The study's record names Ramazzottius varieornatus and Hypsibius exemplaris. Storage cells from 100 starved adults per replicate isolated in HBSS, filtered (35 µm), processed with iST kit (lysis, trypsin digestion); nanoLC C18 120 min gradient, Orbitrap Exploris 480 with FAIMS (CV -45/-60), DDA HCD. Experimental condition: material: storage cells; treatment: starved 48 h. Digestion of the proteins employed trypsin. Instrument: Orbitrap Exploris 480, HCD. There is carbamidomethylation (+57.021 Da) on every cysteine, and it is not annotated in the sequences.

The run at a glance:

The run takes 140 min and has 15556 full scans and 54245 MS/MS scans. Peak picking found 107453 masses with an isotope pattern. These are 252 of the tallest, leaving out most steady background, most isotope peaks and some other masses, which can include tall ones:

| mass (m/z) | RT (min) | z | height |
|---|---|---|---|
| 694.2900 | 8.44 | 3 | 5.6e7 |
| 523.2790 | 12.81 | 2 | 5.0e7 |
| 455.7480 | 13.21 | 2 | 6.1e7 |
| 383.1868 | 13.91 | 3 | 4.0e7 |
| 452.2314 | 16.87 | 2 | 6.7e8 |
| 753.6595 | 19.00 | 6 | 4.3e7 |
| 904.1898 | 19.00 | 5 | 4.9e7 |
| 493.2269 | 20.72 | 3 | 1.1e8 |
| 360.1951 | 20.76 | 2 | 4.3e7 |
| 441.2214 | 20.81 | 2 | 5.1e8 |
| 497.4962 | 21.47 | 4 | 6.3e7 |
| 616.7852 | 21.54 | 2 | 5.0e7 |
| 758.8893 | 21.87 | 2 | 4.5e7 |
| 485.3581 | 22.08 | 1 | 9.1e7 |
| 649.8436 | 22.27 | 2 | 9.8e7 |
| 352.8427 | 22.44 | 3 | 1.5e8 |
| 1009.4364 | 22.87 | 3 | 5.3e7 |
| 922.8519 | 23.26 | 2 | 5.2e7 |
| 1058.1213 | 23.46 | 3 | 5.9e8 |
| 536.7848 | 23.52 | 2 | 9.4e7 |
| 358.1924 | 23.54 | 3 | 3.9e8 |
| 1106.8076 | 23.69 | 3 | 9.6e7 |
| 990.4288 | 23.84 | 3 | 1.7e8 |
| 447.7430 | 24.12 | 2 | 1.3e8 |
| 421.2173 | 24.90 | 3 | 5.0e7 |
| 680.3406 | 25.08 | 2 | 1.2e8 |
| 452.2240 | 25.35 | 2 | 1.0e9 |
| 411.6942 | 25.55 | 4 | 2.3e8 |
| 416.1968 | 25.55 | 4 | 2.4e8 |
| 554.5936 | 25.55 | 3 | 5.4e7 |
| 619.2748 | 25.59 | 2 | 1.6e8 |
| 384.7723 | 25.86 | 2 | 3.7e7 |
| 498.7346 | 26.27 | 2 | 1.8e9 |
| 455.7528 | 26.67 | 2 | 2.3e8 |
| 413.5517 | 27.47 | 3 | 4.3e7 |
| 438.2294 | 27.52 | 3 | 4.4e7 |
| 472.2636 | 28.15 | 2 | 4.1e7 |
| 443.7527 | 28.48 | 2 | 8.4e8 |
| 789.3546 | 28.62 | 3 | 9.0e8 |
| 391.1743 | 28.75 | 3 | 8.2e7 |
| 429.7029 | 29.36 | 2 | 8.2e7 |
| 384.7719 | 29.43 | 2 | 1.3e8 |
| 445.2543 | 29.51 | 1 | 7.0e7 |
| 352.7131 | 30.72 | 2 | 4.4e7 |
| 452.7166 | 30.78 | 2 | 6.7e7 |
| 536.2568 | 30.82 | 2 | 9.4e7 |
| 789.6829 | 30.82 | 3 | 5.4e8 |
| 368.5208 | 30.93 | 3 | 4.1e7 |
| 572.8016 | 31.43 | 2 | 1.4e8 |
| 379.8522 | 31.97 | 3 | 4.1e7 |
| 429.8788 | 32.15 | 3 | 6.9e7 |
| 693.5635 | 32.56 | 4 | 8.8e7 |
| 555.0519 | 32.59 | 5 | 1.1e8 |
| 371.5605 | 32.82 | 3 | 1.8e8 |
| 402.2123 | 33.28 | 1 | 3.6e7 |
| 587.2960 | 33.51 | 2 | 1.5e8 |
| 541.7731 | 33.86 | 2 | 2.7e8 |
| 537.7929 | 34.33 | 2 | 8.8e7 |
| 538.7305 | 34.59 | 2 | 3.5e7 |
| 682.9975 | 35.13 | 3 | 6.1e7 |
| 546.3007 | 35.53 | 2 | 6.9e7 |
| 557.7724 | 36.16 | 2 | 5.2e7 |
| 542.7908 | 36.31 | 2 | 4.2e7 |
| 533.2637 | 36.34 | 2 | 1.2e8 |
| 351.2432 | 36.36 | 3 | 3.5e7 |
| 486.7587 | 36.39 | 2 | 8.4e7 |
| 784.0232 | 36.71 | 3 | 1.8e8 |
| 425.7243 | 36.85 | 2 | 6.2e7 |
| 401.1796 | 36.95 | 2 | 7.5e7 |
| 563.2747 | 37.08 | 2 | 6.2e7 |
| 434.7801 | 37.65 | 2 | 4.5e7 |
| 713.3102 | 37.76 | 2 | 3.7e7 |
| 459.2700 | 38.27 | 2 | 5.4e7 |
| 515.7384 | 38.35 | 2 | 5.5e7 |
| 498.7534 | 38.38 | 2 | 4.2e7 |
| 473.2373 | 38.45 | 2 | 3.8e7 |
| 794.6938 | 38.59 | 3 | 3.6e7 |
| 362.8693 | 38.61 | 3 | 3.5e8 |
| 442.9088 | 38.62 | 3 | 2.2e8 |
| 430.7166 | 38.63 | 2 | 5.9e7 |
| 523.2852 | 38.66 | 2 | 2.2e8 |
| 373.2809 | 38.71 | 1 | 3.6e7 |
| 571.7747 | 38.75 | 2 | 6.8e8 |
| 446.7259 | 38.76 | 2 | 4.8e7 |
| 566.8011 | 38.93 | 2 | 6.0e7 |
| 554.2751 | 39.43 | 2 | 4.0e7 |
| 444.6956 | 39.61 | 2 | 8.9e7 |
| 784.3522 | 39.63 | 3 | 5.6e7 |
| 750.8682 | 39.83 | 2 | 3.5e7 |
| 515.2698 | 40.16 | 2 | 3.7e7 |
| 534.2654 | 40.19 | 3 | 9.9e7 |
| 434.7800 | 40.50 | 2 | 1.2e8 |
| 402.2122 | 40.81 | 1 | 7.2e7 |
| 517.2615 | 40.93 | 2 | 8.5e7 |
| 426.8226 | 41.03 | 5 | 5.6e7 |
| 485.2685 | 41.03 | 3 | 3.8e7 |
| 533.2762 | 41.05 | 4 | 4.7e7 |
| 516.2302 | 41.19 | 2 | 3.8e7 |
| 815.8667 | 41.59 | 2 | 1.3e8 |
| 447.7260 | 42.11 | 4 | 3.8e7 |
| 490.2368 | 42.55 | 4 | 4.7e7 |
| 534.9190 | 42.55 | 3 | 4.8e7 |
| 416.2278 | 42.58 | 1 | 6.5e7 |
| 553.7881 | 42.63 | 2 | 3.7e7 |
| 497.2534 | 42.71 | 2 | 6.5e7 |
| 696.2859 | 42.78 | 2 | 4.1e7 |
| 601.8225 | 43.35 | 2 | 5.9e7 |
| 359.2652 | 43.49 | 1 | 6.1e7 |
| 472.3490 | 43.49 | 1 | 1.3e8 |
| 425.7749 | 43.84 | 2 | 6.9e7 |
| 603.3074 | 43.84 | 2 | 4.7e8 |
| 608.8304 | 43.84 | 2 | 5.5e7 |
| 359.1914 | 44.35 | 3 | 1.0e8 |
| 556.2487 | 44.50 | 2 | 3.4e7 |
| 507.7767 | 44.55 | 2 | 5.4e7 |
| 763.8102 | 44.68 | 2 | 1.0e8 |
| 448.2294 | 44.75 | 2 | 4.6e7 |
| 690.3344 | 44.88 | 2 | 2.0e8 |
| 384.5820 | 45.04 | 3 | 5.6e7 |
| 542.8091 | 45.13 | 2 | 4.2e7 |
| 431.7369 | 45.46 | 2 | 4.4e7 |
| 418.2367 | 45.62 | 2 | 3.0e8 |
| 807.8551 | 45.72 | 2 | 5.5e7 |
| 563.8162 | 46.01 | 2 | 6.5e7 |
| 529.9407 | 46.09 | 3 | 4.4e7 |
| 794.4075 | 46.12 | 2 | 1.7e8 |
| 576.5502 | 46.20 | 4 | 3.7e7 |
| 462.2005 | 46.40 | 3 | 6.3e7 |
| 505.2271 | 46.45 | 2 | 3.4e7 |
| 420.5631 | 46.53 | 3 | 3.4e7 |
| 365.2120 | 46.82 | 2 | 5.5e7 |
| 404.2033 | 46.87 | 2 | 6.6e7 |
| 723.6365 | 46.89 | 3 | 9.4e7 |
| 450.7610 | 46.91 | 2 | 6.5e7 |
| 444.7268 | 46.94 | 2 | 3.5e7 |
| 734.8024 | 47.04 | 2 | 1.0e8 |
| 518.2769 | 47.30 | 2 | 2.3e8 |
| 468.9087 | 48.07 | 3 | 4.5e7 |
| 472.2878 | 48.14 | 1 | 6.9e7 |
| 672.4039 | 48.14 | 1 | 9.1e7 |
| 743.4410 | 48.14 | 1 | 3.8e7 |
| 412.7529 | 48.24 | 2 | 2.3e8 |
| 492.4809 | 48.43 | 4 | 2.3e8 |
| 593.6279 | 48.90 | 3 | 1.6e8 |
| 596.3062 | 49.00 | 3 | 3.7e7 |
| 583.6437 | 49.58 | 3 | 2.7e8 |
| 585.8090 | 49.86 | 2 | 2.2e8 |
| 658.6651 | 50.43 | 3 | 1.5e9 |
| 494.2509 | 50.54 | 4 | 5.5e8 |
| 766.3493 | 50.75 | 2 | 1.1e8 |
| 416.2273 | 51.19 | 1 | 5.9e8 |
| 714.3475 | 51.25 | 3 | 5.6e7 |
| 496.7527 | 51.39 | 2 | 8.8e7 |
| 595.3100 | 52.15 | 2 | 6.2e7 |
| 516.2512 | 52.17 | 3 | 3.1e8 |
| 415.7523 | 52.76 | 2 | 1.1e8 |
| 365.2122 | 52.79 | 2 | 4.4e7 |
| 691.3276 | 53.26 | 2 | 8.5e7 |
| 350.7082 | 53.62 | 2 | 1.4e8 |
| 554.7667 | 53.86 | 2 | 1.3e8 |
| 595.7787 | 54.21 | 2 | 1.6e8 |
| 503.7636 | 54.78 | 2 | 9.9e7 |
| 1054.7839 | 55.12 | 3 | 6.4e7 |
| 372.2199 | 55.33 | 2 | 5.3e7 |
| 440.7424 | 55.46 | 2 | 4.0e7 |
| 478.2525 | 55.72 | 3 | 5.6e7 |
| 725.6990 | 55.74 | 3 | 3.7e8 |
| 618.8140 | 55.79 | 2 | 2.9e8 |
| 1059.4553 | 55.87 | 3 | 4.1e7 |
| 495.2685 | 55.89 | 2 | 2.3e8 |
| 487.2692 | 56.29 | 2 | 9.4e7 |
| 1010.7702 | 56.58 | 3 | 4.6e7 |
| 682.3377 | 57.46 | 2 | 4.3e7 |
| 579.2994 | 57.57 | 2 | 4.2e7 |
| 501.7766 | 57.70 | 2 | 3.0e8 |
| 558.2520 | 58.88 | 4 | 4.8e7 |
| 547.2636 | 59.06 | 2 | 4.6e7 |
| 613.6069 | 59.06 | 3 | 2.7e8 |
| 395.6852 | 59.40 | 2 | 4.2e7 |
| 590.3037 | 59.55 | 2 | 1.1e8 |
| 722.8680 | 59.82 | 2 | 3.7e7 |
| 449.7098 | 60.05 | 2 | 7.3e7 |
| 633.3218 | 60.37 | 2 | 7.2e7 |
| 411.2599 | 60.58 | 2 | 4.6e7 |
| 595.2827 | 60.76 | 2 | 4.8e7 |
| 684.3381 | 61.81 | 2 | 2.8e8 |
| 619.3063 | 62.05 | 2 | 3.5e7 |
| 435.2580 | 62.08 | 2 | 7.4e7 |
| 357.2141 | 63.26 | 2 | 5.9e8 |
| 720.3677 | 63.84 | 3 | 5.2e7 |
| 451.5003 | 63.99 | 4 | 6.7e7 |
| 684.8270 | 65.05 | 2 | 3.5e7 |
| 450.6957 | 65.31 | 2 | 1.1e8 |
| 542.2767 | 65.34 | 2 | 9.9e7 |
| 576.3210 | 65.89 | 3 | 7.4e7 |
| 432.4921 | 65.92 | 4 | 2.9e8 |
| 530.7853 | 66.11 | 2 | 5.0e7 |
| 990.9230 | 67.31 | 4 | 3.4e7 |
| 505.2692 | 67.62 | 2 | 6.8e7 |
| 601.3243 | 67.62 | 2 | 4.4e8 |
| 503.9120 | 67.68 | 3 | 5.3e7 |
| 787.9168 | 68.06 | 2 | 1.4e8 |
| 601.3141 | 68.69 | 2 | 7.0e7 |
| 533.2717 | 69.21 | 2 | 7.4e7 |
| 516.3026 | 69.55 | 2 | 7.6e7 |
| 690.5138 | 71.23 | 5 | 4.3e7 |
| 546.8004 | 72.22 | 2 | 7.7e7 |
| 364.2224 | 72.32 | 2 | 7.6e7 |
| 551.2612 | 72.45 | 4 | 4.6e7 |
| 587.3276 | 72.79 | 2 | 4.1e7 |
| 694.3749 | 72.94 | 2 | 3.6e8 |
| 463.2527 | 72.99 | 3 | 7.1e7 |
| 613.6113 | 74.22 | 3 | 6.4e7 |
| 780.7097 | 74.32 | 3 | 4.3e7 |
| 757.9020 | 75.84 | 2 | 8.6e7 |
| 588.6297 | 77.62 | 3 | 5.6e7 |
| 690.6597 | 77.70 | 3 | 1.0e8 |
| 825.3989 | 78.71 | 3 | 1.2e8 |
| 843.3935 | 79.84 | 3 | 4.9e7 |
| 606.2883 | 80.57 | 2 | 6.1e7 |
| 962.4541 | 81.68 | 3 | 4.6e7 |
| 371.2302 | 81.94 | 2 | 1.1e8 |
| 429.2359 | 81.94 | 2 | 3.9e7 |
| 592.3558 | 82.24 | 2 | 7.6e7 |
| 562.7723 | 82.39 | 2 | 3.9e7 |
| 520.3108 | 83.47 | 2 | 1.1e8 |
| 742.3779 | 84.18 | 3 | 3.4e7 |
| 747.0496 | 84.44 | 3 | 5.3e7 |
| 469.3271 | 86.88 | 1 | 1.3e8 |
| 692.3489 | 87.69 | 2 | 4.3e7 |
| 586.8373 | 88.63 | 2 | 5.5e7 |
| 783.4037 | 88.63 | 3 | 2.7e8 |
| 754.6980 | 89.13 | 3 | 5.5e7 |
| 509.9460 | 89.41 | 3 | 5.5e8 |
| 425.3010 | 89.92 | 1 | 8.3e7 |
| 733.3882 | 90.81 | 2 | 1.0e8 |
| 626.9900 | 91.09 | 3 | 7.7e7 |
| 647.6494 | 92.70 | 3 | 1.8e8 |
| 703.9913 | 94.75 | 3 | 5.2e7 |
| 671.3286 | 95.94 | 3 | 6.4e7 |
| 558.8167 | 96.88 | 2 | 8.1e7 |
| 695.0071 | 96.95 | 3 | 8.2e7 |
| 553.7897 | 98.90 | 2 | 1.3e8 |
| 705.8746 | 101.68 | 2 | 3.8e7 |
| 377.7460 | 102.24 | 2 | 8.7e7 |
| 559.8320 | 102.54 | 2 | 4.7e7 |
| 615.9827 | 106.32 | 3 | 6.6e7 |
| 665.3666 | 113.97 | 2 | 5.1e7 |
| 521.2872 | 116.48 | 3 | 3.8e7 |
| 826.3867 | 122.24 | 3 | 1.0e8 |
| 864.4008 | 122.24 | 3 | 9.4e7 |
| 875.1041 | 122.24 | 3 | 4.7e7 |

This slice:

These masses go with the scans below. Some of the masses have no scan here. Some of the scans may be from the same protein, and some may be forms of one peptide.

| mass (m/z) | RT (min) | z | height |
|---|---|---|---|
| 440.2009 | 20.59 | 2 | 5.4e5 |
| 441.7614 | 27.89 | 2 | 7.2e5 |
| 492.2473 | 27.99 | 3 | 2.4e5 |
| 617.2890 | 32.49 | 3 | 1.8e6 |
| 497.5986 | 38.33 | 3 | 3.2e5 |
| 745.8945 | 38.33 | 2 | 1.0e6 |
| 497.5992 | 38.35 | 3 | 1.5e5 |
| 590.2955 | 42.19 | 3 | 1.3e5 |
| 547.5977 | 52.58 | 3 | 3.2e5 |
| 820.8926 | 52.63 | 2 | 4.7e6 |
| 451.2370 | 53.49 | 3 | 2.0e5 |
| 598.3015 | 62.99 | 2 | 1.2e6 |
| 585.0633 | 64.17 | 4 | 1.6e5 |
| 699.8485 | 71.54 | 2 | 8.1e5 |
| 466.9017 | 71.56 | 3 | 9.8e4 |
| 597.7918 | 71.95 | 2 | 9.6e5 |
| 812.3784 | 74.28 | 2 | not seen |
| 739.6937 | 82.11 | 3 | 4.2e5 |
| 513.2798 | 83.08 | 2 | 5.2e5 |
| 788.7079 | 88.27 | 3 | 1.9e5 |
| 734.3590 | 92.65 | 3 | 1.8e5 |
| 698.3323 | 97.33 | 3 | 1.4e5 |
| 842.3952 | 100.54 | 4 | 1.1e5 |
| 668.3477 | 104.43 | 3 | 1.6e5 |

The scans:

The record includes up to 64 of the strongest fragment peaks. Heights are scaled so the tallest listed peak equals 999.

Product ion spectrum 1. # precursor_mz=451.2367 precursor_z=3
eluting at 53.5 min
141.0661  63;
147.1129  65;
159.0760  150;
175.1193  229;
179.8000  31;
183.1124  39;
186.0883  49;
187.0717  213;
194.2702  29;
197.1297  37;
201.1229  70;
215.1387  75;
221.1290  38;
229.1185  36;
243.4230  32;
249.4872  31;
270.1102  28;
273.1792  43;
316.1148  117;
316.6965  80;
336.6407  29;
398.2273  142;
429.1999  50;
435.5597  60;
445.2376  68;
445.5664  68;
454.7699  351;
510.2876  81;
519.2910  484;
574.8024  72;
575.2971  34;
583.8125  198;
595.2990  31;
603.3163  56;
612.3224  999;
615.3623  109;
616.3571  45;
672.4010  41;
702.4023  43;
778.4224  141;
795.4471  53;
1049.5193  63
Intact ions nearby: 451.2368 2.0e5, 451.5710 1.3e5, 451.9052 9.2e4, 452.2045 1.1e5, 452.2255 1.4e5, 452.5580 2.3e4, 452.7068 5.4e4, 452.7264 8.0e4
Proposed peptide: GAGEELYSTIRR
How sure: confident, 99%
Ion assignments: 612.3224: y10^2+ | 519.2910: y8^2+ | 454.7699: y7^2+ | 175.1193: y1 | 187.0717: int. GE | 583.8125: y9^2+ | 159.0760: int. GE-CO | 398.2273: y6^2+ | 778.4224: y6-NH3 | 316.1148: int. GEE | 615.3623: y5-NH3 | 510.2876: y8-H2O^2+ | 316.6965: y5^2+ | 215.1387: int. TI | 574.8024: y9-H2O^2+ | 445.2376: precursor-H2O^3+ | 445.5664: precursor-NH3^3+ | 603.3163: y10-H2O^2+ | 795.4471: y6 | 429.1999: int. GEEL | 186.0883: b3 | 273.1792: y4^2+ | 197.1297: int. TI-H2O | 575.2971: y9-NH3^2+

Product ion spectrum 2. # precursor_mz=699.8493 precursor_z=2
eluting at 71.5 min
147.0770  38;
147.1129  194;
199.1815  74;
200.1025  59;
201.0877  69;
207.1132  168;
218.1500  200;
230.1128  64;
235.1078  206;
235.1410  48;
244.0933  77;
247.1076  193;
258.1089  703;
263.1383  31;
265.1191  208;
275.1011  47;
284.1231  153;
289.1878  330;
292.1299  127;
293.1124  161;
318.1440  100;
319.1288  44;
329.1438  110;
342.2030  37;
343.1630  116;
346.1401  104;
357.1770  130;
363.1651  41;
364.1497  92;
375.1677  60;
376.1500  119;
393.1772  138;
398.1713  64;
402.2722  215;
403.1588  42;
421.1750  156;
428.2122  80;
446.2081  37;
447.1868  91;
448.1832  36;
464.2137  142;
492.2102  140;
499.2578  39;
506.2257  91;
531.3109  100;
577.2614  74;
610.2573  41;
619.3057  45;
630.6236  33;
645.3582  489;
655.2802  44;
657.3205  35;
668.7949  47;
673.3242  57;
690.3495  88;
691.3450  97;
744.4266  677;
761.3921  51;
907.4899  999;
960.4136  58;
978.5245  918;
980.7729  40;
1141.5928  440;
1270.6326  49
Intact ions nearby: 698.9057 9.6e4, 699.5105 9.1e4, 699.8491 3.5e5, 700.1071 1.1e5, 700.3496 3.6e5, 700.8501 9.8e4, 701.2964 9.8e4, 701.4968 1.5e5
Proposed peptide: GAEYAYVNELAAK
How sure: confident, 99%
Ion assignments: 907.4899: y8 | 978.5245: y9 | 258.1089: b3 | 744.4266: y7 | 645.3582: y6 | 1141.5928: y10 | 289.1878: y3 | 402.2722: y4 | 265.1191: int. EY-CO | 235.1078: int. YA | 218.1500: y2 | 147.1129: y1 | 207.1132: int. YA-CO | 293.1124: int. EY | 421.1750: b4 | 464.2137: a5 | 492.2102: b5 | 393.1772: a4 | 357.1770: int. NEL | 343.1630: int. VNE | 346.1401: int. AEY-H2O | 531.3109: y5 | 364.1497: int. AEY | 506.2257: int. YVNE | 428.2122: int. NELA | 244.0933: int. NE | 201.0877: int. AE | 230.1128: a3 | 398.1713: int. YAY | 1270.6326: y11 | 275.1011: int. EY-H2O | 655.2802: b6 | 403.1588: b4-H2O | 263.1383: int. YV

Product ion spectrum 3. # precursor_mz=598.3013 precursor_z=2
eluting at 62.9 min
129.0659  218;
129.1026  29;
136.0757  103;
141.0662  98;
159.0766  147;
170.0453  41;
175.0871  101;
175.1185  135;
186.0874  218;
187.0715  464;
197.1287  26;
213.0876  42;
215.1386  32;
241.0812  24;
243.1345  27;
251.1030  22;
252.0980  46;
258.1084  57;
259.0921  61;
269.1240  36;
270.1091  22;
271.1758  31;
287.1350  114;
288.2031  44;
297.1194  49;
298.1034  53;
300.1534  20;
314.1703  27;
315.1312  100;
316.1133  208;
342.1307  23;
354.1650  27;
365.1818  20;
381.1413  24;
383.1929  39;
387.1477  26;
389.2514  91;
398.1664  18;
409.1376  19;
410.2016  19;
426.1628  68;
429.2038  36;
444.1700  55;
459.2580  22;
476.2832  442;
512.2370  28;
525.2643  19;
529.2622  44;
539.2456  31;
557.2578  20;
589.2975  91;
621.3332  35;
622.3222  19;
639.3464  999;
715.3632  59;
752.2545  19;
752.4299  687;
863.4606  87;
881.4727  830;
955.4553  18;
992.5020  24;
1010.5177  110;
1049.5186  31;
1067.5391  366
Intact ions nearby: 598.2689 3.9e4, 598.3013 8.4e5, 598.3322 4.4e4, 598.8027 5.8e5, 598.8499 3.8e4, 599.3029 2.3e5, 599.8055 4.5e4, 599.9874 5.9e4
Relative to scan 1, this peptide measures about 156.10 Da lighter. Recurring here: that scan's b3 and y1. Moved by the same mass: scan 1's y6 to 639.3464 (y5 here).
Proposed peptide: GAGEELYSTIR
How sure: confident, 99%
Ion assignments: 639.3464: y5 | 881.4727: y7 | 752.4299: y6 | 187.0715: int. GE | 476.2832: y4 | 1067.5391: y9 | 129.0659: b2 | 186.0874: b3 | 316.1133: int. GEE | 159.0766: int. GE-CO | 175.1185: y1 | 287.1350: a4 | 1010.5177: y8 | 136.0757: imm. Y | 315.1312: b4 | 389.2514: y3 | 589.2975: precursor-H2O^2+ | 863.4606: y7-H2O | 426.1628: b5-H2O | 259.0921: int. EE | 258.1084: int. AGE | 444.1700: b5 | 298.1034: int. GEE-H2O | 297.1194: b4-H2O | 529.2622: a6 | 288.2031: y2 | 621.3332: y5-H2O | 215.1386: int. TI | 539.2456: b6-H2O | 1049.5186: y9-H2O | 271.1758: y2-NH3 | 243.1345: int. EL | 197.1287: int. TI-H2O | 241.0812: int. EE-H2O | 992.5020: y8-H2O | 459.2580: y4-NH3 | 251.1030: int. YS | 557.2578: b6 | 525.2643: y9-H2O^2+ | 622.3222: y5-NH3

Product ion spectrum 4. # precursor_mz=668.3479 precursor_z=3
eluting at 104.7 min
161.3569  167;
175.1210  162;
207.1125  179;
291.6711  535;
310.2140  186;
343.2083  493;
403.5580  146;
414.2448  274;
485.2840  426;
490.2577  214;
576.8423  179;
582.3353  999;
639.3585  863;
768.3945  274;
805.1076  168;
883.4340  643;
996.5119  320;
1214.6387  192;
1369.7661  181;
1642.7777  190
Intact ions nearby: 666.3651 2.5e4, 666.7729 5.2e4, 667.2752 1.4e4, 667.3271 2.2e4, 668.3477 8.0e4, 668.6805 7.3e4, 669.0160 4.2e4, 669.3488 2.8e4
Proposed peptide: SGYPLVTAFAIDEGPAAPAR
How sure: confident, 99%
Ion assignments: 582.3353: y6 | 639.3585: y7 | 883.4340: y9 | 291.6711: y6^2+ | 343.2083: y3 | 485.2840: y5 | 996.5119: y10 | 414.2448: y4 | 768.3945: y8 | 310.2140: int. PLV | 175.1210: y1

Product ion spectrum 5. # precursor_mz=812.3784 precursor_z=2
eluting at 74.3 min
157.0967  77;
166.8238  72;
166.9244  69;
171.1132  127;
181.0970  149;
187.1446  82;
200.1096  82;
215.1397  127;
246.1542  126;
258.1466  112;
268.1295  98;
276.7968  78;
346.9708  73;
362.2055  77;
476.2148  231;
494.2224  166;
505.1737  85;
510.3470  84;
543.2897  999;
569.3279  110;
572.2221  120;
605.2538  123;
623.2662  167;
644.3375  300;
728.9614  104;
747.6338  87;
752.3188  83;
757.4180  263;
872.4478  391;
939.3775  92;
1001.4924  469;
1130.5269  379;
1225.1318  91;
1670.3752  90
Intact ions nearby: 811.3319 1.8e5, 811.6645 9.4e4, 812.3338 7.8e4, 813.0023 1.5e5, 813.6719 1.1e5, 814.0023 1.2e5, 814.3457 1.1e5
Proposed peptide: [Gln->pyro-Glu]-QPSPTEEDLTPAEAR
How sure: confident, 99%
Ion assignments: 543.2897: y5 | 1001.4924: y9 | 872.4478: y8 | 1130.5269: y10 | 644.3375: y6 | 757.4180: y7 | 476.2148: b5-H2O | 623.2662: b6 | 494.2224: b5 | 181.0970: a2 | 215.1397: int. LT | 246.1542: y2 | 605.2538: b6-H2O | 572.2221: int. PTEED | 268.1295: a3 | 752.3188: b7 | 187.1446: int. LT-CO

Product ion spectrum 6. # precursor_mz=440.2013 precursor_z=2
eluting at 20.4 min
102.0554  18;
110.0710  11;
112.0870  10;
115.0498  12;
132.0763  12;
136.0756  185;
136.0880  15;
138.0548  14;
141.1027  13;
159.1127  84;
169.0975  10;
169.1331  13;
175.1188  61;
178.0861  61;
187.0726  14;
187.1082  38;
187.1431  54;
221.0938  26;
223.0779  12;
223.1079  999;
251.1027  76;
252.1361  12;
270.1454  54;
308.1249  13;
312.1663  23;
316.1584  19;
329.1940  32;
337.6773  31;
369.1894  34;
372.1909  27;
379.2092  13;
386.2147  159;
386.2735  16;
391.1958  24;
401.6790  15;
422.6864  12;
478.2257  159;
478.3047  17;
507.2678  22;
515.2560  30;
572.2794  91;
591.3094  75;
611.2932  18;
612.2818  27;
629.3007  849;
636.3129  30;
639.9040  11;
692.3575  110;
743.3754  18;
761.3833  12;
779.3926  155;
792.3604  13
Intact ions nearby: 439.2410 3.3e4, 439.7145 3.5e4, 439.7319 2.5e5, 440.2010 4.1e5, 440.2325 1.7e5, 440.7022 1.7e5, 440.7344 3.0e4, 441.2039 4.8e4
Proposed peptide: SYGGEGPGR
How sure: confident, 99%
Ion assignments: 223.1079: a2 | 629.3007: y7 | 136.0756: imm. Y | 386.2147: y4 | 572.2794: y6 | 251.1027: b2 | 175.1188: y1 | 369.1894: y4-NH3 | 329.1940: y3 | 515.2560: y5 | 221.0938: int. YG | 312.1663: y3-NH3 | 102.0554: imm. E | 611.2932: y7-H2O | 187.0726: int. GE | 308.1249: b3 | 792.3604: y8 | 115.0498: int. GG | 112.0870: imm. R-NH3

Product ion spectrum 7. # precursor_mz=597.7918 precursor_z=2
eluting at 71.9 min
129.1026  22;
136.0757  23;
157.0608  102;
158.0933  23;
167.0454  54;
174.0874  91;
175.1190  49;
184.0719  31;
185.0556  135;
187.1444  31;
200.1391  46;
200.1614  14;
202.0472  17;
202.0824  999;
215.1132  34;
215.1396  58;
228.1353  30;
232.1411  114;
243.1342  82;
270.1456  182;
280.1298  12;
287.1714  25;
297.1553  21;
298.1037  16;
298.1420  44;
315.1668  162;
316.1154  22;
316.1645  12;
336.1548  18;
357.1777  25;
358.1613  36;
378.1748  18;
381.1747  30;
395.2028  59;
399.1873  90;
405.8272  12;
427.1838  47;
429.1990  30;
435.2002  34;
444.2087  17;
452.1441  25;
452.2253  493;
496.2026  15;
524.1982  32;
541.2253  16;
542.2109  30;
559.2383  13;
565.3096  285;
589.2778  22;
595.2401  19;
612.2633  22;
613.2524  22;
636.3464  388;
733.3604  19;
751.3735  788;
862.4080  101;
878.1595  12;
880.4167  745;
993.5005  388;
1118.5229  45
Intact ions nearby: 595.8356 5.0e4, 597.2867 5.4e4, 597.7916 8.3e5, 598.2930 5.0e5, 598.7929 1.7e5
Proposed peptide: SNLEDALGYGR
How sure: confident, 99%
Ion assignments: 202.0824: b2 | 751.3735: y7 | 880.4167: y8 | 452.2253: y4 | 636.3464: y6 | 993.5005: y9 | 565.3096: y5 | 315.1668: b3 | 185.0556: b2-NH3 | 232.1411: y2 | 862.4080: y8-H2O | 174.0874: a2 | 243.1342: int. LE | 395.2028: y3 | 215.1396: int. LE-CO | 175.1190: y1 | 427.1838: b4-NH3 | 200.1391: int. NL-CO | 298.1420: b3-NH3 | 358.1613: int. LED | 215.1132: y2-NH3 | 435.2002: y4-NH3 | 184.0719: b2-H2O | 228.1353: int. NL | 542.2109: b5-NH3 | 429.1990: int. LEDA | 287.1714: a3 | 357.1777: int. NLE | 158.0933: y1-NH3 | 136.0757: imm. Y | 613.2524: b6-NH3 | 589.2778: precursor-NH3^2+ | 612.2633: b6-H2O | 316.1154: int. EDA | 297.1553: b3-H2O | 733.3604: y7-H2O | 378.1748: y3-NH3 | 444.2087: b4 | 541.2253: b5-H2O | 298.1037: int. EDA-H2O | 559.2383: b5

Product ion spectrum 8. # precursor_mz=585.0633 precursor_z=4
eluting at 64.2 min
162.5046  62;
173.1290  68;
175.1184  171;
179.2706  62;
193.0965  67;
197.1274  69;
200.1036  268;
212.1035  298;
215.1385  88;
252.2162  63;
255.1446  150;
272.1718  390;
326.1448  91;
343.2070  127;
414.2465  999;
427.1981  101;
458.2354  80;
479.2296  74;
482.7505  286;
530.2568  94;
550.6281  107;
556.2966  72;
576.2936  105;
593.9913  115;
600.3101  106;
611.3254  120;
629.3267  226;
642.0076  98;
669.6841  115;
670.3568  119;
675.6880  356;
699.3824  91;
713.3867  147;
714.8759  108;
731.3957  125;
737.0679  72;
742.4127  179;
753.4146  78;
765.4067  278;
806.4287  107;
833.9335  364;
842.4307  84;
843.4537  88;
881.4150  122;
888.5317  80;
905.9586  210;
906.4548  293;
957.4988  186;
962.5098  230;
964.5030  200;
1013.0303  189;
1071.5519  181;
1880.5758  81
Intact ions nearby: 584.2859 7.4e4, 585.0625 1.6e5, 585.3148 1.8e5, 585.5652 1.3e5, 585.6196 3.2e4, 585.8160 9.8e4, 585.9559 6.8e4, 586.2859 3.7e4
Proposed peptide: GAALTGSIHTIRPAYEDGIAAPR
How sure: confident, 99%
Ion assignments: 414.2465: y4 | 272.1718: y2 | 833.9335: y15^2+ | 675.6880: y19^3+ | 906.4548: b18^2+ isotope | 765.4067: y14^2+ | 200.1036: b3 | 962.5098: b19^2+ | 905.9586: b18^2+ | 1013.0303: y19^2+ | 175.1184: y1 | 255.1446: y2-NH3 | 713.3867: y20^3+ | 343.2070: y3 | 593.9913: y16^3+ | 714.8759: y13^2+ | 642.0076: b19^3+ | 699.3824: y7 | 215.1385: int. LT | 737.0679: y21^3+ | 556.2966: y15^3+ | 197.1274: int. LT-H2O

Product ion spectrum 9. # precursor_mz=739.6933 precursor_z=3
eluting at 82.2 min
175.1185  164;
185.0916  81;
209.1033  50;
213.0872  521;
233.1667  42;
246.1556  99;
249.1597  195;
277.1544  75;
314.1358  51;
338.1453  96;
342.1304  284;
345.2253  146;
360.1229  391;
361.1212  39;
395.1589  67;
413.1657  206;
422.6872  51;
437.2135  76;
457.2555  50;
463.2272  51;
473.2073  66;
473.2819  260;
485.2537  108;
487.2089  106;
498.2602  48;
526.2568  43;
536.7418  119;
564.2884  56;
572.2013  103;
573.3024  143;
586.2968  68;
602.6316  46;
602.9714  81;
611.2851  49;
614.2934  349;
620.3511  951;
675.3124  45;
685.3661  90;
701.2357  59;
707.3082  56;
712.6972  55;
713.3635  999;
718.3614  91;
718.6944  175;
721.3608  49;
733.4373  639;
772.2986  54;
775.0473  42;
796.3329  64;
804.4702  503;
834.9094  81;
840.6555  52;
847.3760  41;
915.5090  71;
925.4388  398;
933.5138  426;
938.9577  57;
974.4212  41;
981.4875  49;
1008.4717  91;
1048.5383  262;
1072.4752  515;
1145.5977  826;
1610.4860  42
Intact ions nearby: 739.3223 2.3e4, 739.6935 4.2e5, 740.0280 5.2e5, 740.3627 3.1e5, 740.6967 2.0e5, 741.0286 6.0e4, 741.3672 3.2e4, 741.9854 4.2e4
Proposed peptide: YIAHEVPDM[Oxidation]PDEAIFQVAR
How sure: confident, 99%
Ion assignments: 713.3635: b6 | 620.3511: y5 | 1145.5977: y10 | 733.4373: y6 | 213.0872: int. PD | 1072.4752: b9 | 804.4702: y7 | 933.5138: y8 | 925.4388: b8 | 360.1229: int. PDM[Oxidation] | 614.2934: b5 | 342.1304: int. PDE | 1048.5383: y9 | 473.2819: y4 | 413.1657: int. PDEA | 249.1597: a2 | 718.6944: precursor-CH4SO^3+ isotope | 175.1185: y1 | 345.2253: y3 | 573.3024: y10^2+ | 536.7418: b9^2+ | 485.2537: b4 | 572.2013: int. PDM[Oxidation]PD | 246.1556: y2 | 338.1453: int. AHE | 718.3614: precursor-CH4SO^3+ | 1008.4717: b9-CH4SO | 685.3661: a6 | 185.0916: int. PD-CO | 437.2135: int. AHEV | 277.1544: b2 | 915.5090: y8-H2O | 586.2968: a5 | 564.2884: y10-H2O^2+ | 707.3082: b12^2+ | 463.2272: b8^2+ | 457.2555: a4 | 209.1033: int. AH

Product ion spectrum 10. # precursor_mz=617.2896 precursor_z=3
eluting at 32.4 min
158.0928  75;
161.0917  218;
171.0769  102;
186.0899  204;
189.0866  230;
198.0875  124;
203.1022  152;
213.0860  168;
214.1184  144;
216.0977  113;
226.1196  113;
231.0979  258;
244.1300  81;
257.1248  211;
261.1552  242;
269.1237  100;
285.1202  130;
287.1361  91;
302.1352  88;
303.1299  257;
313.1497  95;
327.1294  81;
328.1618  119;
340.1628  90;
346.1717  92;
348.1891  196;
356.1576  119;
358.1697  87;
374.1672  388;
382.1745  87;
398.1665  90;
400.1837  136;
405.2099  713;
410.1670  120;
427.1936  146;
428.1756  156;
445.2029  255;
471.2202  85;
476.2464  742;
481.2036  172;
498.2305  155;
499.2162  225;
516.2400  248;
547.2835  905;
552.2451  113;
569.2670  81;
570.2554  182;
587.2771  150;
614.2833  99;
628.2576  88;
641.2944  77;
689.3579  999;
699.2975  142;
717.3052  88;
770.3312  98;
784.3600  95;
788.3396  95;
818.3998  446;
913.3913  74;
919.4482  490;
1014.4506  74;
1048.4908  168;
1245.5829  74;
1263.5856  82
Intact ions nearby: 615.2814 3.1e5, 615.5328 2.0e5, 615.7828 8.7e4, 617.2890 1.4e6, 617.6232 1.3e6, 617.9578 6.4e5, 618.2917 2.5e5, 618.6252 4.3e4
Proposed peptide: STNAAAAGGTETEAAAAGSNK
How sure: confident, 99%
Ion assignments: 689.3579: y8 | 547.2835: y6 | 476.2464: y5 | 405.2099: y4 | 919.4482: y10 | 818.3998: y9 | 374.1672: b4 | 231.0979: int. TE | 303.1299: b3 | 445.2029: b5 | 516.2400: b6 | 261.1552: y2 | 189.0866: b2 | 499.2162: b6-NH3 | 161.0917: a2 | 257.1248: int. NAA | 348.1891: y3 | 570.2554: b7-NH3 | 1048.4908: y11 | 213.0860: int. TE-H2O | 428.1756: b5-NH3 | 498.2305: b6-H2O | 203.1022: int. TE-CO | 587.2771: b7 | 427.1936: b5-H2O | 214.1184: int. AAA | 285.1202: b3-H2O | 198.0875: int. TN-H2O | 328.1618: int. NAAA | 356.1576: b4-H2O | 216.0977: int. TN | 171.0769: b2-H2O | 269.1237: int. TNA-H2O | 784.3600: b10-H2O | 346.1717: a4 | 287.1361: int. TNA | 302.1352: int. TEA | 358.1697: int. TNAA | 1263.5856: y14 | 244.1300: y2-NH3 | 569.2670: b7-H2O | 1014.4506: b12-H2O

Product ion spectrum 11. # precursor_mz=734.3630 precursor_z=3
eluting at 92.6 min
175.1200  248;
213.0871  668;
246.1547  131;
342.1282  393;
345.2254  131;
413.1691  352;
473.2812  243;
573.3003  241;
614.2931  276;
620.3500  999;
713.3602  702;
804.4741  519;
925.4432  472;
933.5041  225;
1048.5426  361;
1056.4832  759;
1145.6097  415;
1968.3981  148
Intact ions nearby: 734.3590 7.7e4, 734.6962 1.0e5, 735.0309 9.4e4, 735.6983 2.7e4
Relative to scan 9, the neutral mass is about 15.99 Da lighter. Recurring here: scan 9's y3, y4, y5, y7, y8, y9, y10 and y10^2+. Shifted by that mass: that scan's b9 to 1056.4832.
Proposed peptide: YIAHEVPDMPDEAIFQVAR
How sure: confident, 99%
Ion assignments: 620.3500: y5 | 1056.4832: b9 | 713.3602: b6 | 213.0871: int. PD | 804.4741: y7 | 925.4432: b8 | 1145.6097: y10 | 342.1282: int. PDE | 1048.5426: y9 | 413.1691: int. PDEA | 614.2931: b5 | 175.1200: y1 | 473.2812: y4 | 573.3003: y10^2+ | 933.5041: y8 | 246.1547: y2 | 345.2254: y3

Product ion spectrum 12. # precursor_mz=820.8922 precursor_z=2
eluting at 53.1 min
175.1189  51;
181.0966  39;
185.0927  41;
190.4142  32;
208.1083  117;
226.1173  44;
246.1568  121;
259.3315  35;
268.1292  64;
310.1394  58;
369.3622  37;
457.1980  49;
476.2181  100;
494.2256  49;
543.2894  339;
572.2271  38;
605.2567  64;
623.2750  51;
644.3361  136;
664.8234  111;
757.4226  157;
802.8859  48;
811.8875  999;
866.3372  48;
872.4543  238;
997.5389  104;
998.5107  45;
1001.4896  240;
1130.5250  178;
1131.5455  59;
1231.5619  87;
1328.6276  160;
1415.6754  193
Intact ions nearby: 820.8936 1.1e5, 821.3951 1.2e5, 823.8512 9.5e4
Against scan 5, this peptide measures about 17.03 Da heavier. The peaks in common include that scan's y2, y5, y6, y7, y8, y9 and y10.
Proposed peptide: QPSPTEEDLTPAEAR
How sure: confident, 99%
Ion assignments: 811.8875: precursor-H2O^2+ | 543.2894: y5 | 1001.4896: y9 | 872.4543: y8 | 1415.6754: y13 | 1130.5250: y10 | 1328.6276: y12 | 757.4226: y7 | 644.3361: y6 | 246.1568: y2 | 208.1083: b2-H2O | 664.8234: y12^2+ | 1231.5619: y11 | 623.2750: b6-NH3 | 175.1189: y1 | 494.2256: b5-NH3 | 866.3372: b8-H2O | 226.1173: b2 | 185.0927: int. PS

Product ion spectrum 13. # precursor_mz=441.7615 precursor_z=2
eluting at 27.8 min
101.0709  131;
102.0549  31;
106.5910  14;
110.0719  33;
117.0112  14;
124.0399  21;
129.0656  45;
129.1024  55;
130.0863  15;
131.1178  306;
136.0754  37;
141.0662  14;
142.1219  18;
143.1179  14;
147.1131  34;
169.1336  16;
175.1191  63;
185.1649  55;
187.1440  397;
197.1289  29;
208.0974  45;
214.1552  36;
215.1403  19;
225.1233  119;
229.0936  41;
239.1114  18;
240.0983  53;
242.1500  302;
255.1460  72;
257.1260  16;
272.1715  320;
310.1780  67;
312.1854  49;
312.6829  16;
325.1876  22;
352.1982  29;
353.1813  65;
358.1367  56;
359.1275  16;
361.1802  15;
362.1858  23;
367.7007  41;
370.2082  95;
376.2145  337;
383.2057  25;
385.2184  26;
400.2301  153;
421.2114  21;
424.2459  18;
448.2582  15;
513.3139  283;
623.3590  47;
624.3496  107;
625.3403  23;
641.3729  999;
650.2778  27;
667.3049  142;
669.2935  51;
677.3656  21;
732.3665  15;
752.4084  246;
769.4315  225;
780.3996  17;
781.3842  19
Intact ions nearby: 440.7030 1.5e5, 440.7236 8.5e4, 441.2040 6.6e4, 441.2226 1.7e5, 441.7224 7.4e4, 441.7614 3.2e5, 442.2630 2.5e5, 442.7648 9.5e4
Proposed peptide: IQQIQPR
How sure: confident, 99%
Ion assignments: 641.3729: y5 | 272.1715: y2 | 242.1500: b2 | 513.3139: y4 | 752.4084: y6-NH3 | 769.4315: y6 | 400.2301: y3 | 101.0709: imm. Q | 225.1233: b2-NH3 | 624.3496: y5-NH3 | 370.2082: b3 | 255.1460: y2-NH3 | 353.1813: b3-NH3 | 175.1191: y1 | 214.1552: a2 | 352.1982: b3-H2O | 385.2184: y6^2+ | 383.2057: y3-NH3 | 257.1260: int. QQ

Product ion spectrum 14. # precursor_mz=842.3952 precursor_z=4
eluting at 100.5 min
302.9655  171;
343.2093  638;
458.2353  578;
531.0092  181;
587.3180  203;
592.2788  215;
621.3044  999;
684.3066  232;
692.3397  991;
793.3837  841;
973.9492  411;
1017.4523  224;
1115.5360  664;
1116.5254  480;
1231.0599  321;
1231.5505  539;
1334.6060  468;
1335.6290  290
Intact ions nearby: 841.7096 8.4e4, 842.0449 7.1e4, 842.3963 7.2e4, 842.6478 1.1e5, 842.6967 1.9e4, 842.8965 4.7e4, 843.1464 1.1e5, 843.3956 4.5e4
Proposed peptide: VGPGLYLNDADYAASAM[Oxidation]GHLPDTDLTAYDAPR
How sure: probable, 90%
Ion assignments: 621.3044: y5 | 692.3397: y6 | 793.3837: y7 | 1115.5360: b11 | 343.2093: y3 | 458.2353: y4 | 973.9492: y18^2+ | 1231.0599: b24^2+ | 587.3180: b6

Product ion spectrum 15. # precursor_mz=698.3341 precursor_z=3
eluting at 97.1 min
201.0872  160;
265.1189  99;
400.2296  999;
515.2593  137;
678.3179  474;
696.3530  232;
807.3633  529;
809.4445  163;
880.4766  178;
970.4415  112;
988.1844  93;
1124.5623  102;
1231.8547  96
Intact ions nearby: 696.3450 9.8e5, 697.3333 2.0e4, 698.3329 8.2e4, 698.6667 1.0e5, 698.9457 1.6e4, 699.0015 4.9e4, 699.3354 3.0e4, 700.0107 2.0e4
Proposed peptide: LPDLEAGLAENYEYDPQR
How sure: probable, 90%
Ion assignments: 400.2296: y3 | 807.3633: y6 | 678.3179: y5 | 696.3530: b7 | 880.4766: b9 | 809.4445: b8 | 201.0872: int. EA | 515.2593: y4 | 970.4415: y7

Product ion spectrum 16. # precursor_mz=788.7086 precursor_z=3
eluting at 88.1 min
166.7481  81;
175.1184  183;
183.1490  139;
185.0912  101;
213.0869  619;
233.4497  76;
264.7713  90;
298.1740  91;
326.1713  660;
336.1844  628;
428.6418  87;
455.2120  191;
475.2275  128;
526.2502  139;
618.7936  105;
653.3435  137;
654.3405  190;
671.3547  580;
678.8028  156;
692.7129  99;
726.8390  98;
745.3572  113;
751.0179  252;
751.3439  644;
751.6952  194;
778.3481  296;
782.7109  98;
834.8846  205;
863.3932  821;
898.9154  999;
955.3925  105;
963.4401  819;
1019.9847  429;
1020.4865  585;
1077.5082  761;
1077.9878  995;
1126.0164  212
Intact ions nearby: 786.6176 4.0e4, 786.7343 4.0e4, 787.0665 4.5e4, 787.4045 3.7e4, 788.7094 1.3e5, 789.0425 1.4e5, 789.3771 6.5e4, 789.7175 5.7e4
Proposed peptide: LPDLEAGLAENYEYDPQRN[Deamidated]R
How sure: probable, 90%
Next best: LPDLEAGLAENYEYDPQ[Deamidated]RNR [unlikely, 5%]
Ion assignments, taking the likeliest candidate: 898.9154: y15^2+ | 863.3932: y14^2+ | 963.4401: y16^2+ | 1077.5082: y18^2+ | 326.1713: b3 | 336.1844: y5^2+ | 213.0869: int. PD | 1020.4865: y17^2+ isotope | 671.3547: y5 | 1019.9847: y17^2+ | 778.3481: y12^2+ | 751.0179: y19^3+ | 1126.0164: y19^2+ | 834.8846: y13^2+ | 455.2120: int. PDLE | 654.3405: y5-NH3 | 175.1184: y1 | 183.1490: a2 | 526.2502: int. PDLEA | 475.2275: y7^2+ | 185.0912: int. PD-CO | 782.7109: precursor-H2O^3+ | 298.1740: a3

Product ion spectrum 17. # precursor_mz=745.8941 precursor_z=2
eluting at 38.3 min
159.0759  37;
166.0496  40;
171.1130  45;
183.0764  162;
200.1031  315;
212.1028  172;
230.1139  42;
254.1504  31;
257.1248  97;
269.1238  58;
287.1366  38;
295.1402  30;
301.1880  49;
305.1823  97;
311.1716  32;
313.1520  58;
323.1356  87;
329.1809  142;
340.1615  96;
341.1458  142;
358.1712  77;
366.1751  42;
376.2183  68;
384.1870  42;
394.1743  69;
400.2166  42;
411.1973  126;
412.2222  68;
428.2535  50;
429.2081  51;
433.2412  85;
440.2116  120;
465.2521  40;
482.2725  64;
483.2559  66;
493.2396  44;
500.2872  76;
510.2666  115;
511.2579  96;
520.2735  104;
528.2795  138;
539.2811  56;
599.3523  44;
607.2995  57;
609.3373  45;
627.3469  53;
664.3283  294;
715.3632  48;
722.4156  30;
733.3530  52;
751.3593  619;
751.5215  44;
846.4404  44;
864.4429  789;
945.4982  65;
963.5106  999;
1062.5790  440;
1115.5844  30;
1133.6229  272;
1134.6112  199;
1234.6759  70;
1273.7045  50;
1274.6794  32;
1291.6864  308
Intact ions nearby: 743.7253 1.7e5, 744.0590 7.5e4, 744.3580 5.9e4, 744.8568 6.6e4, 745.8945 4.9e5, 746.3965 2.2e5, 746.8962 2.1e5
Proposed peptide: AQGTAVVISGSSGAGTK
How sure: confident, 99%
Ion assignments: 963.5106: y11 | 864.4429: y10 | 751.3593: y9 | 1062.5790: y12 | 200.1031: b2 | 1291.6864: y15 | 664.3283: y8 | 1133.6229: y13 | 212.1028: int. GTA-H2O | 183.0764: b2-NH3 | 341.1458: b4-NH3 | 329.1809: int. GTAV | 528.2795: b6 | 411.1973: b5-H2O | 510.2666: b6-H2O | 520.2735: y6 | 257.1248: b3 | 305.1823: y3 | 340.1615: b4-H2O | 433.2412: y5 | 358.1712: b4 | 500.2872: a6 | 1234.6759: y14 | 376.2183: y4 | 945.4982: y11-H2O | 269.1238: int. QGT-H2O | 607.2995: y7 | 627.3469: b7 | 733.3530: y9-H2O | 429.2081: b5 | 609.3373: b7-H2O | 171.1130: int. AV | 599.3523: a7 | 846.4404: y10-H2O | 230.1139: int. GTA | 287.1366: int. QGT | 159.0759: int. GT | 722.4156: b8-H2O

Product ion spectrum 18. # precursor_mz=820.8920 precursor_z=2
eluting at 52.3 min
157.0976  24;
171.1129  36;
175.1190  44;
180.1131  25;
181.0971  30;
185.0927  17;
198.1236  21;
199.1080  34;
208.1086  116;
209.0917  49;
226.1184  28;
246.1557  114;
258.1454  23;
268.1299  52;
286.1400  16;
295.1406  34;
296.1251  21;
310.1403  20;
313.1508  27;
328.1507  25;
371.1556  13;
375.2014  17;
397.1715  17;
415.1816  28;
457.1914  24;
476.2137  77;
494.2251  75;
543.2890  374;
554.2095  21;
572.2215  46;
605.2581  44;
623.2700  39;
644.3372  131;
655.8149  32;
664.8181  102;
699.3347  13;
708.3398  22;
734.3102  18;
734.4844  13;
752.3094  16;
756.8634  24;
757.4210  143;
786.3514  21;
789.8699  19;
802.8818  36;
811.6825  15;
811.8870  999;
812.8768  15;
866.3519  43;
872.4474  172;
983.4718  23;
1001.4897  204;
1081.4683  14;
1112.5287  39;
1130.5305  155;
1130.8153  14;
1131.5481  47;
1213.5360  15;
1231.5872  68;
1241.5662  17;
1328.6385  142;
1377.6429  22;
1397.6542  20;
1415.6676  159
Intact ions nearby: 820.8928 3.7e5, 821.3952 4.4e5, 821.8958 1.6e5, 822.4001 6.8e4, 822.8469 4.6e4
Same precursor as scan 12. Shared peaks include scan 12's y7, y8, y9, y10, y11, y12, y12^2+ and y13.
Proposed peptide: QPSPTEEDLTPAEAR
How sure: confident, 99%
Ion assignments: 811.8870: precursor-H2O^2+ | 543.2890: y5 | 1001.4897: y9 | 872.4474: y8 | 1415.6676: y13 | 1130.5305: y10 | 757.4210: y7 | 1328.6385: y12 | 644.3372: y6 | 208.1086: b2-H2O | 246.1557: y2 | 664.8181: y12^2+ | 494.2251: b5-NH3 | 1231.5872: y11 | 268.1299: int. SPT-H2O | 209.0917: b2-NH3 | 572.2215: int. PTEED | 175.1190: y1 | 866.3519: b8-H2O | 623.2700: b6-NH3 | 1112.5287: y10-H2O | 171.1129: int. PT-CO | 199.1080: int. PT | 295.1406: b3-H2O | 655.8149: y12-H2O^2+ | 181.0971: int. PT-H2O | 226.1184: b2 | 415.1816: int. SPTE | 313.1508: b3 | 328.1507: int. PTE | 457.1914: int. PTEE | 756.8634: y14^2+ | 157.0976: int. PS-CO | 983.4718: y9-H2O | 708.3398: y13^2+ | 296.1251: b3-NH3 | 198.1236: a2 | 310.1403: int. PTE-H2O | 1397.6542: y13-H2O | 185.0927: int. PS | 375.2014: y3 | 752.3094: b7-NH3 | 286.1400: int. SPT | 1081.4683: b10-NH3 | 699.3347: y13-H2O^2+

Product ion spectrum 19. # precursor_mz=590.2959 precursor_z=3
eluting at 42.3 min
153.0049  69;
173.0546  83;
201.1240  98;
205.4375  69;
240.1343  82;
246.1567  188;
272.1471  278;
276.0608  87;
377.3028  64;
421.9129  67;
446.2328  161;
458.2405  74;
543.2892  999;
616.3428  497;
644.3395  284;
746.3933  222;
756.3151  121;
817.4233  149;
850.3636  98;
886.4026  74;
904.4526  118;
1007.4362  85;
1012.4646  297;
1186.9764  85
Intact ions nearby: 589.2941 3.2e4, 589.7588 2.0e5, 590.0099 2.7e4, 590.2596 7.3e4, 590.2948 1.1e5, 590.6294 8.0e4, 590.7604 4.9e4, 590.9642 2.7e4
Relative to scan 12, the neutral mass is about 128.10 Da heavier. Shared peaks include that scan's y2, y5 and y6.
Proposed peptide: KQPSPTEEDLTPAEAR
How sure: probable, 90%
Ion assignments: 543.2892: y5 | 1012.4646: b9 | 644.3395: y6 | 272.1471: y5^2+ | 246.1567: y2 | 446.2328: y4 | 240.1343: b2-NH3

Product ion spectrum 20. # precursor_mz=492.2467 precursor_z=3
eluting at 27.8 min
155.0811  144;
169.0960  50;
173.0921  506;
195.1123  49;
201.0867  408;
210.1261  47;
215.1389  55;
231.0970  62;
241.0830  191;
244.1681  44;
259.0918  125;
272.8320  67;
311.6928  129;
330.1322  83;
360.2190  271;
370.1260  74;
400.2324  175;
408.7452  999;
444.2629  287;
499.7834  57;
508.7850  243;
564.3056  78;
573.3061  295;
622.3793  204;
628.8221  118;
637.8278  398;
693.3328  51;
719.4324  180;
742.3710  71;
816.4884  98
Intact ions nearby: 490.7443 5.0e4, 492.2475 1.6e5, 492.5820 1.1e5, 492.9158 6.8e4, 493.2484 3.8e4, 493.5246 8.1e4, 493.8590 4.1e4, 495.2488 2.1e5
Proposed peptide: AEEEEAPPPPRPR
How sure: confident, 99%
Ion assignments: 408.7452: y7^2+ | 173.0921: a2 | 201.0867: b2 | 637.8278: y11^2+ | 573.3061: y10^2+ | 444.2629: y8^2+ | 360.2190: y6^2+ | 508.7850: y9^2+ | 622.3793: y5 | 241.0830: int. EE-H2O | 719.4324: y6 | 400.2324: y7-NH3^2+ | 311.6928: y5^2+ | 259.0918: int. EE | 628.8221: y11-H2O^2+ | 816.4884: y7 | 330.1322: b3 | 564.3056: y10-H2O^2+ | 231.0970: int. EE-CO | 499.7834: y9-H2O^2+ | 169.0960: int. AP | 195.1123: int. PP

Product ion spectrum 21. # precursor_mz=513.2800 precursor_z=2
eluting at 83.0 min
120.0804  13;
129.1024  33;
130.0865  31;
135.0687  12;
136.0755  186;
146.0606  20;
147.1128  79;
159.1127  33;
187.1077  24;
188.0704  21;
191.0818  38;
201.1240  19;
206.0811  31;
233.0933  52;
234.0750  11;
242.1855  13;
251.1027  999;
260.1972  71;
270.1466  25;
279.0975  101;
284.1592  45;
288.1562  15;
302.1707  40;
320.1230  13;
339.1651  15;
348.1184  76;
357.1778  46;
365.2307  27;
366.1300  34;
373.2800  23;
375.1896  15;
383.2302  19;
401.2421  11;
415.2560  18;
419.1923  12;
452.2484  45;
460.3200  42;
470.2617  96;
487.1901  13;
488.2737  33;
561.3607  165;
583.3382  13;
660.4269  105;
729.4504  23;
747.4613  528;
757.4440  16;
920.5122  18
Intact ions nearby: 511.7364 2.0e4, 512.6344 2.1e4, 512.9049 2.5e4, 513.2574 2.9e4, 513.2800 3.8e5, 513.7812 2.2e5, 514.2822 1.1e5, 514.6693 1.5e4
Proposed peptide: DYSVTSLIK
How sure: confident, 99%
Ion assignments: 251.1027: a2 | 747.4613: y7 | 136.0755: imm. Y | 561.3607: y5 | 660.4269: y6 | 279.0975: b2 | 147.1128: y1 | 348.1184: b3-H2O | 260.1972: y2 | 284.1592: int. TSL-H2O | 302.1707: int. TSL | 366.1300: b3 | 159.1127: int. SV-CO | 129.1024: y1-H2O | 130.0865: y1-NH3 | 365.2307: y7-H2O^2+ | 270.1466: int. SVT-H2O | 187.1077: int. SV | 729.4504: y7-H2O | 373.2800: y3 | 201.1240: int. VT | 415.2560: int. TSLI | 375.1896: int. SVTS | 288.1562: int. SVT | 242.1855: y2-H2O | 401.2421: int. VTSL

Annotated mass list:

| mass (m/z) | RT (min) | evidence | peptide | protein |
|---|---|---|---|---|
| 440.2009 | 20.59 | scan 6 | SYGGEGPGR | Uncharacterized protein (A0A1D1UMC8) |
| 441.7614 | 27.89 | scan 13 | IQQIQPR | Uncharacterized protein (A0A1D1UMC8) |
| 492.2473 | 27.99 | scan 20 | AEEEEAPPPPRPR | Uncharacterized protein (A0A1D1UMC8) |
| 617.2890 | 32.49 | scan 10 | STNAAAAGGTETEAAAAGSNK | Uncharacterized protein (A0A1D1UMC8) |
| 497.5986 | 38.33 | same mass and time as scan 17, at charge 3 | AQGTAVVISGSSGAGTK | Uncharacterized protein (A0A1D1UMC8) |
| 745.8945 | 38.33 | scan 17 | AQGTAVVISGSSGAGTK | Uncharacterized protein (A0A1D1UMC8) |
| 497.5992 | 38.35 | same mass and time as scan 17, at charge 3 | AQGTAVVISGSSGAGTK | Uncharacterized protein (A0A1D1UMC8) |
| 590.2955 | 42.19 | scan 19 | KQPSPTEEDLTPAEAR | Uncharacterized protein (A0A1D1UMC8) |
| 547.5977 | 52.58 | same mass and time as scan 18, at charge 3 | QPSPTEEDLTPAEAR | Uncharacterized protein (A0A1D1UMC8) |
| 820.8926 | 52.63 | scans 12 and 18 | QPSPTEEDLTPAEAR | Uncharacterized protein (A0A1D1UMC8) |
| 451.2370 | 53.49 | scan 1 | GAGEELYSTIRR | Uncharacterized protein (A0A1D1UMC8) |
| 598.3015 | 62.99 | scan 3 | GAGEELYSTIR | Uncharacterized protein (A0A1D1UMC8) |
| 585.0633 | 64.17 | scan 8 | GAALTGSIHTIRPAYEDGIAAPR | Uncharacterized protein (A0A1D1UMC8) |
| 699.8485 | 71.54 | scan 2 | GAEYAYVNELAAK | Uncharacterized protein (A0A1D1UMC8) |
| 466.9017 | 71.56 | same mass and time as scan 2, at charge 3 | GAEYAYVNELAAK | Uncharacterized protein (A0A1D1UMC8) |
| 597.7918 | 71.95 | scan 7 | SNLEDALGYGR | Uncharacterized protein (A0A1D1UMC8) |
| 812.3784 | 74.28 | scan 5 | [Gln->pyro-Glu]-QPSPTEEDLTPAEAR | Uncharacterized protein (A0A1D1UMC8) |
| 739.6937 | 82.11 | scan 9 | YIAHEVPDM[Oxidation]PDEAIFQVAR | Uncharacterized protein (A0A1D1UMC8) |
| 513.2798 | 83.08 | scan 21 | DYSVTSLIK | Uncharacterized protein (A0A1D1UMC8) |
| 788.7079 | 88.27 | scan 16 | LPDLEAGLAENYEYDPQRN[Deamidated]R (site uncertain) | Uncharacterized protein (A0A1D1UMC8) |
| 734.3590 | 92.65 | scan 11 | YIAHEVPDMPDEAIFQVAR | Uncharacterized protein (A0A1D1UMC8) |
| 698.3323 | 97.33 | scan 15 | LPDLEAGLAENYEYDPQR | Uncharacterized protein (A0A1D1UMC8) |
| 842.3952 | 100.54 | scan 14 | VGPGLYLNDADYAASAM[Oxidation]GHLPDTDLTAYDAPR | Uncharacterized protein (A0A1D1UMC8) |
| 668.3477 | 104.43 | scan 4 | SGYPLVTAFAIDEGPAAPAR | Uncharacterized protein (A0A1D1UMC8) |

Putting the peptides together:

- Scans 1, 2, 3, 4, 5, 6, 7, 8, 9, 10, 11, 12, 13, 14, 15, 16, 17, 18, 19, 20 and 21: 18 peptides of Uncharacterized protein (RvY_01122-1, A0A1D1UMC8). These scans cover residues 78-90, 98-113, 178-197, 202-253, 262-272, 311-323, 332-343, 383-414, 626-644, 912-918, 966-974 and 1156-1193 of its 1229 residues.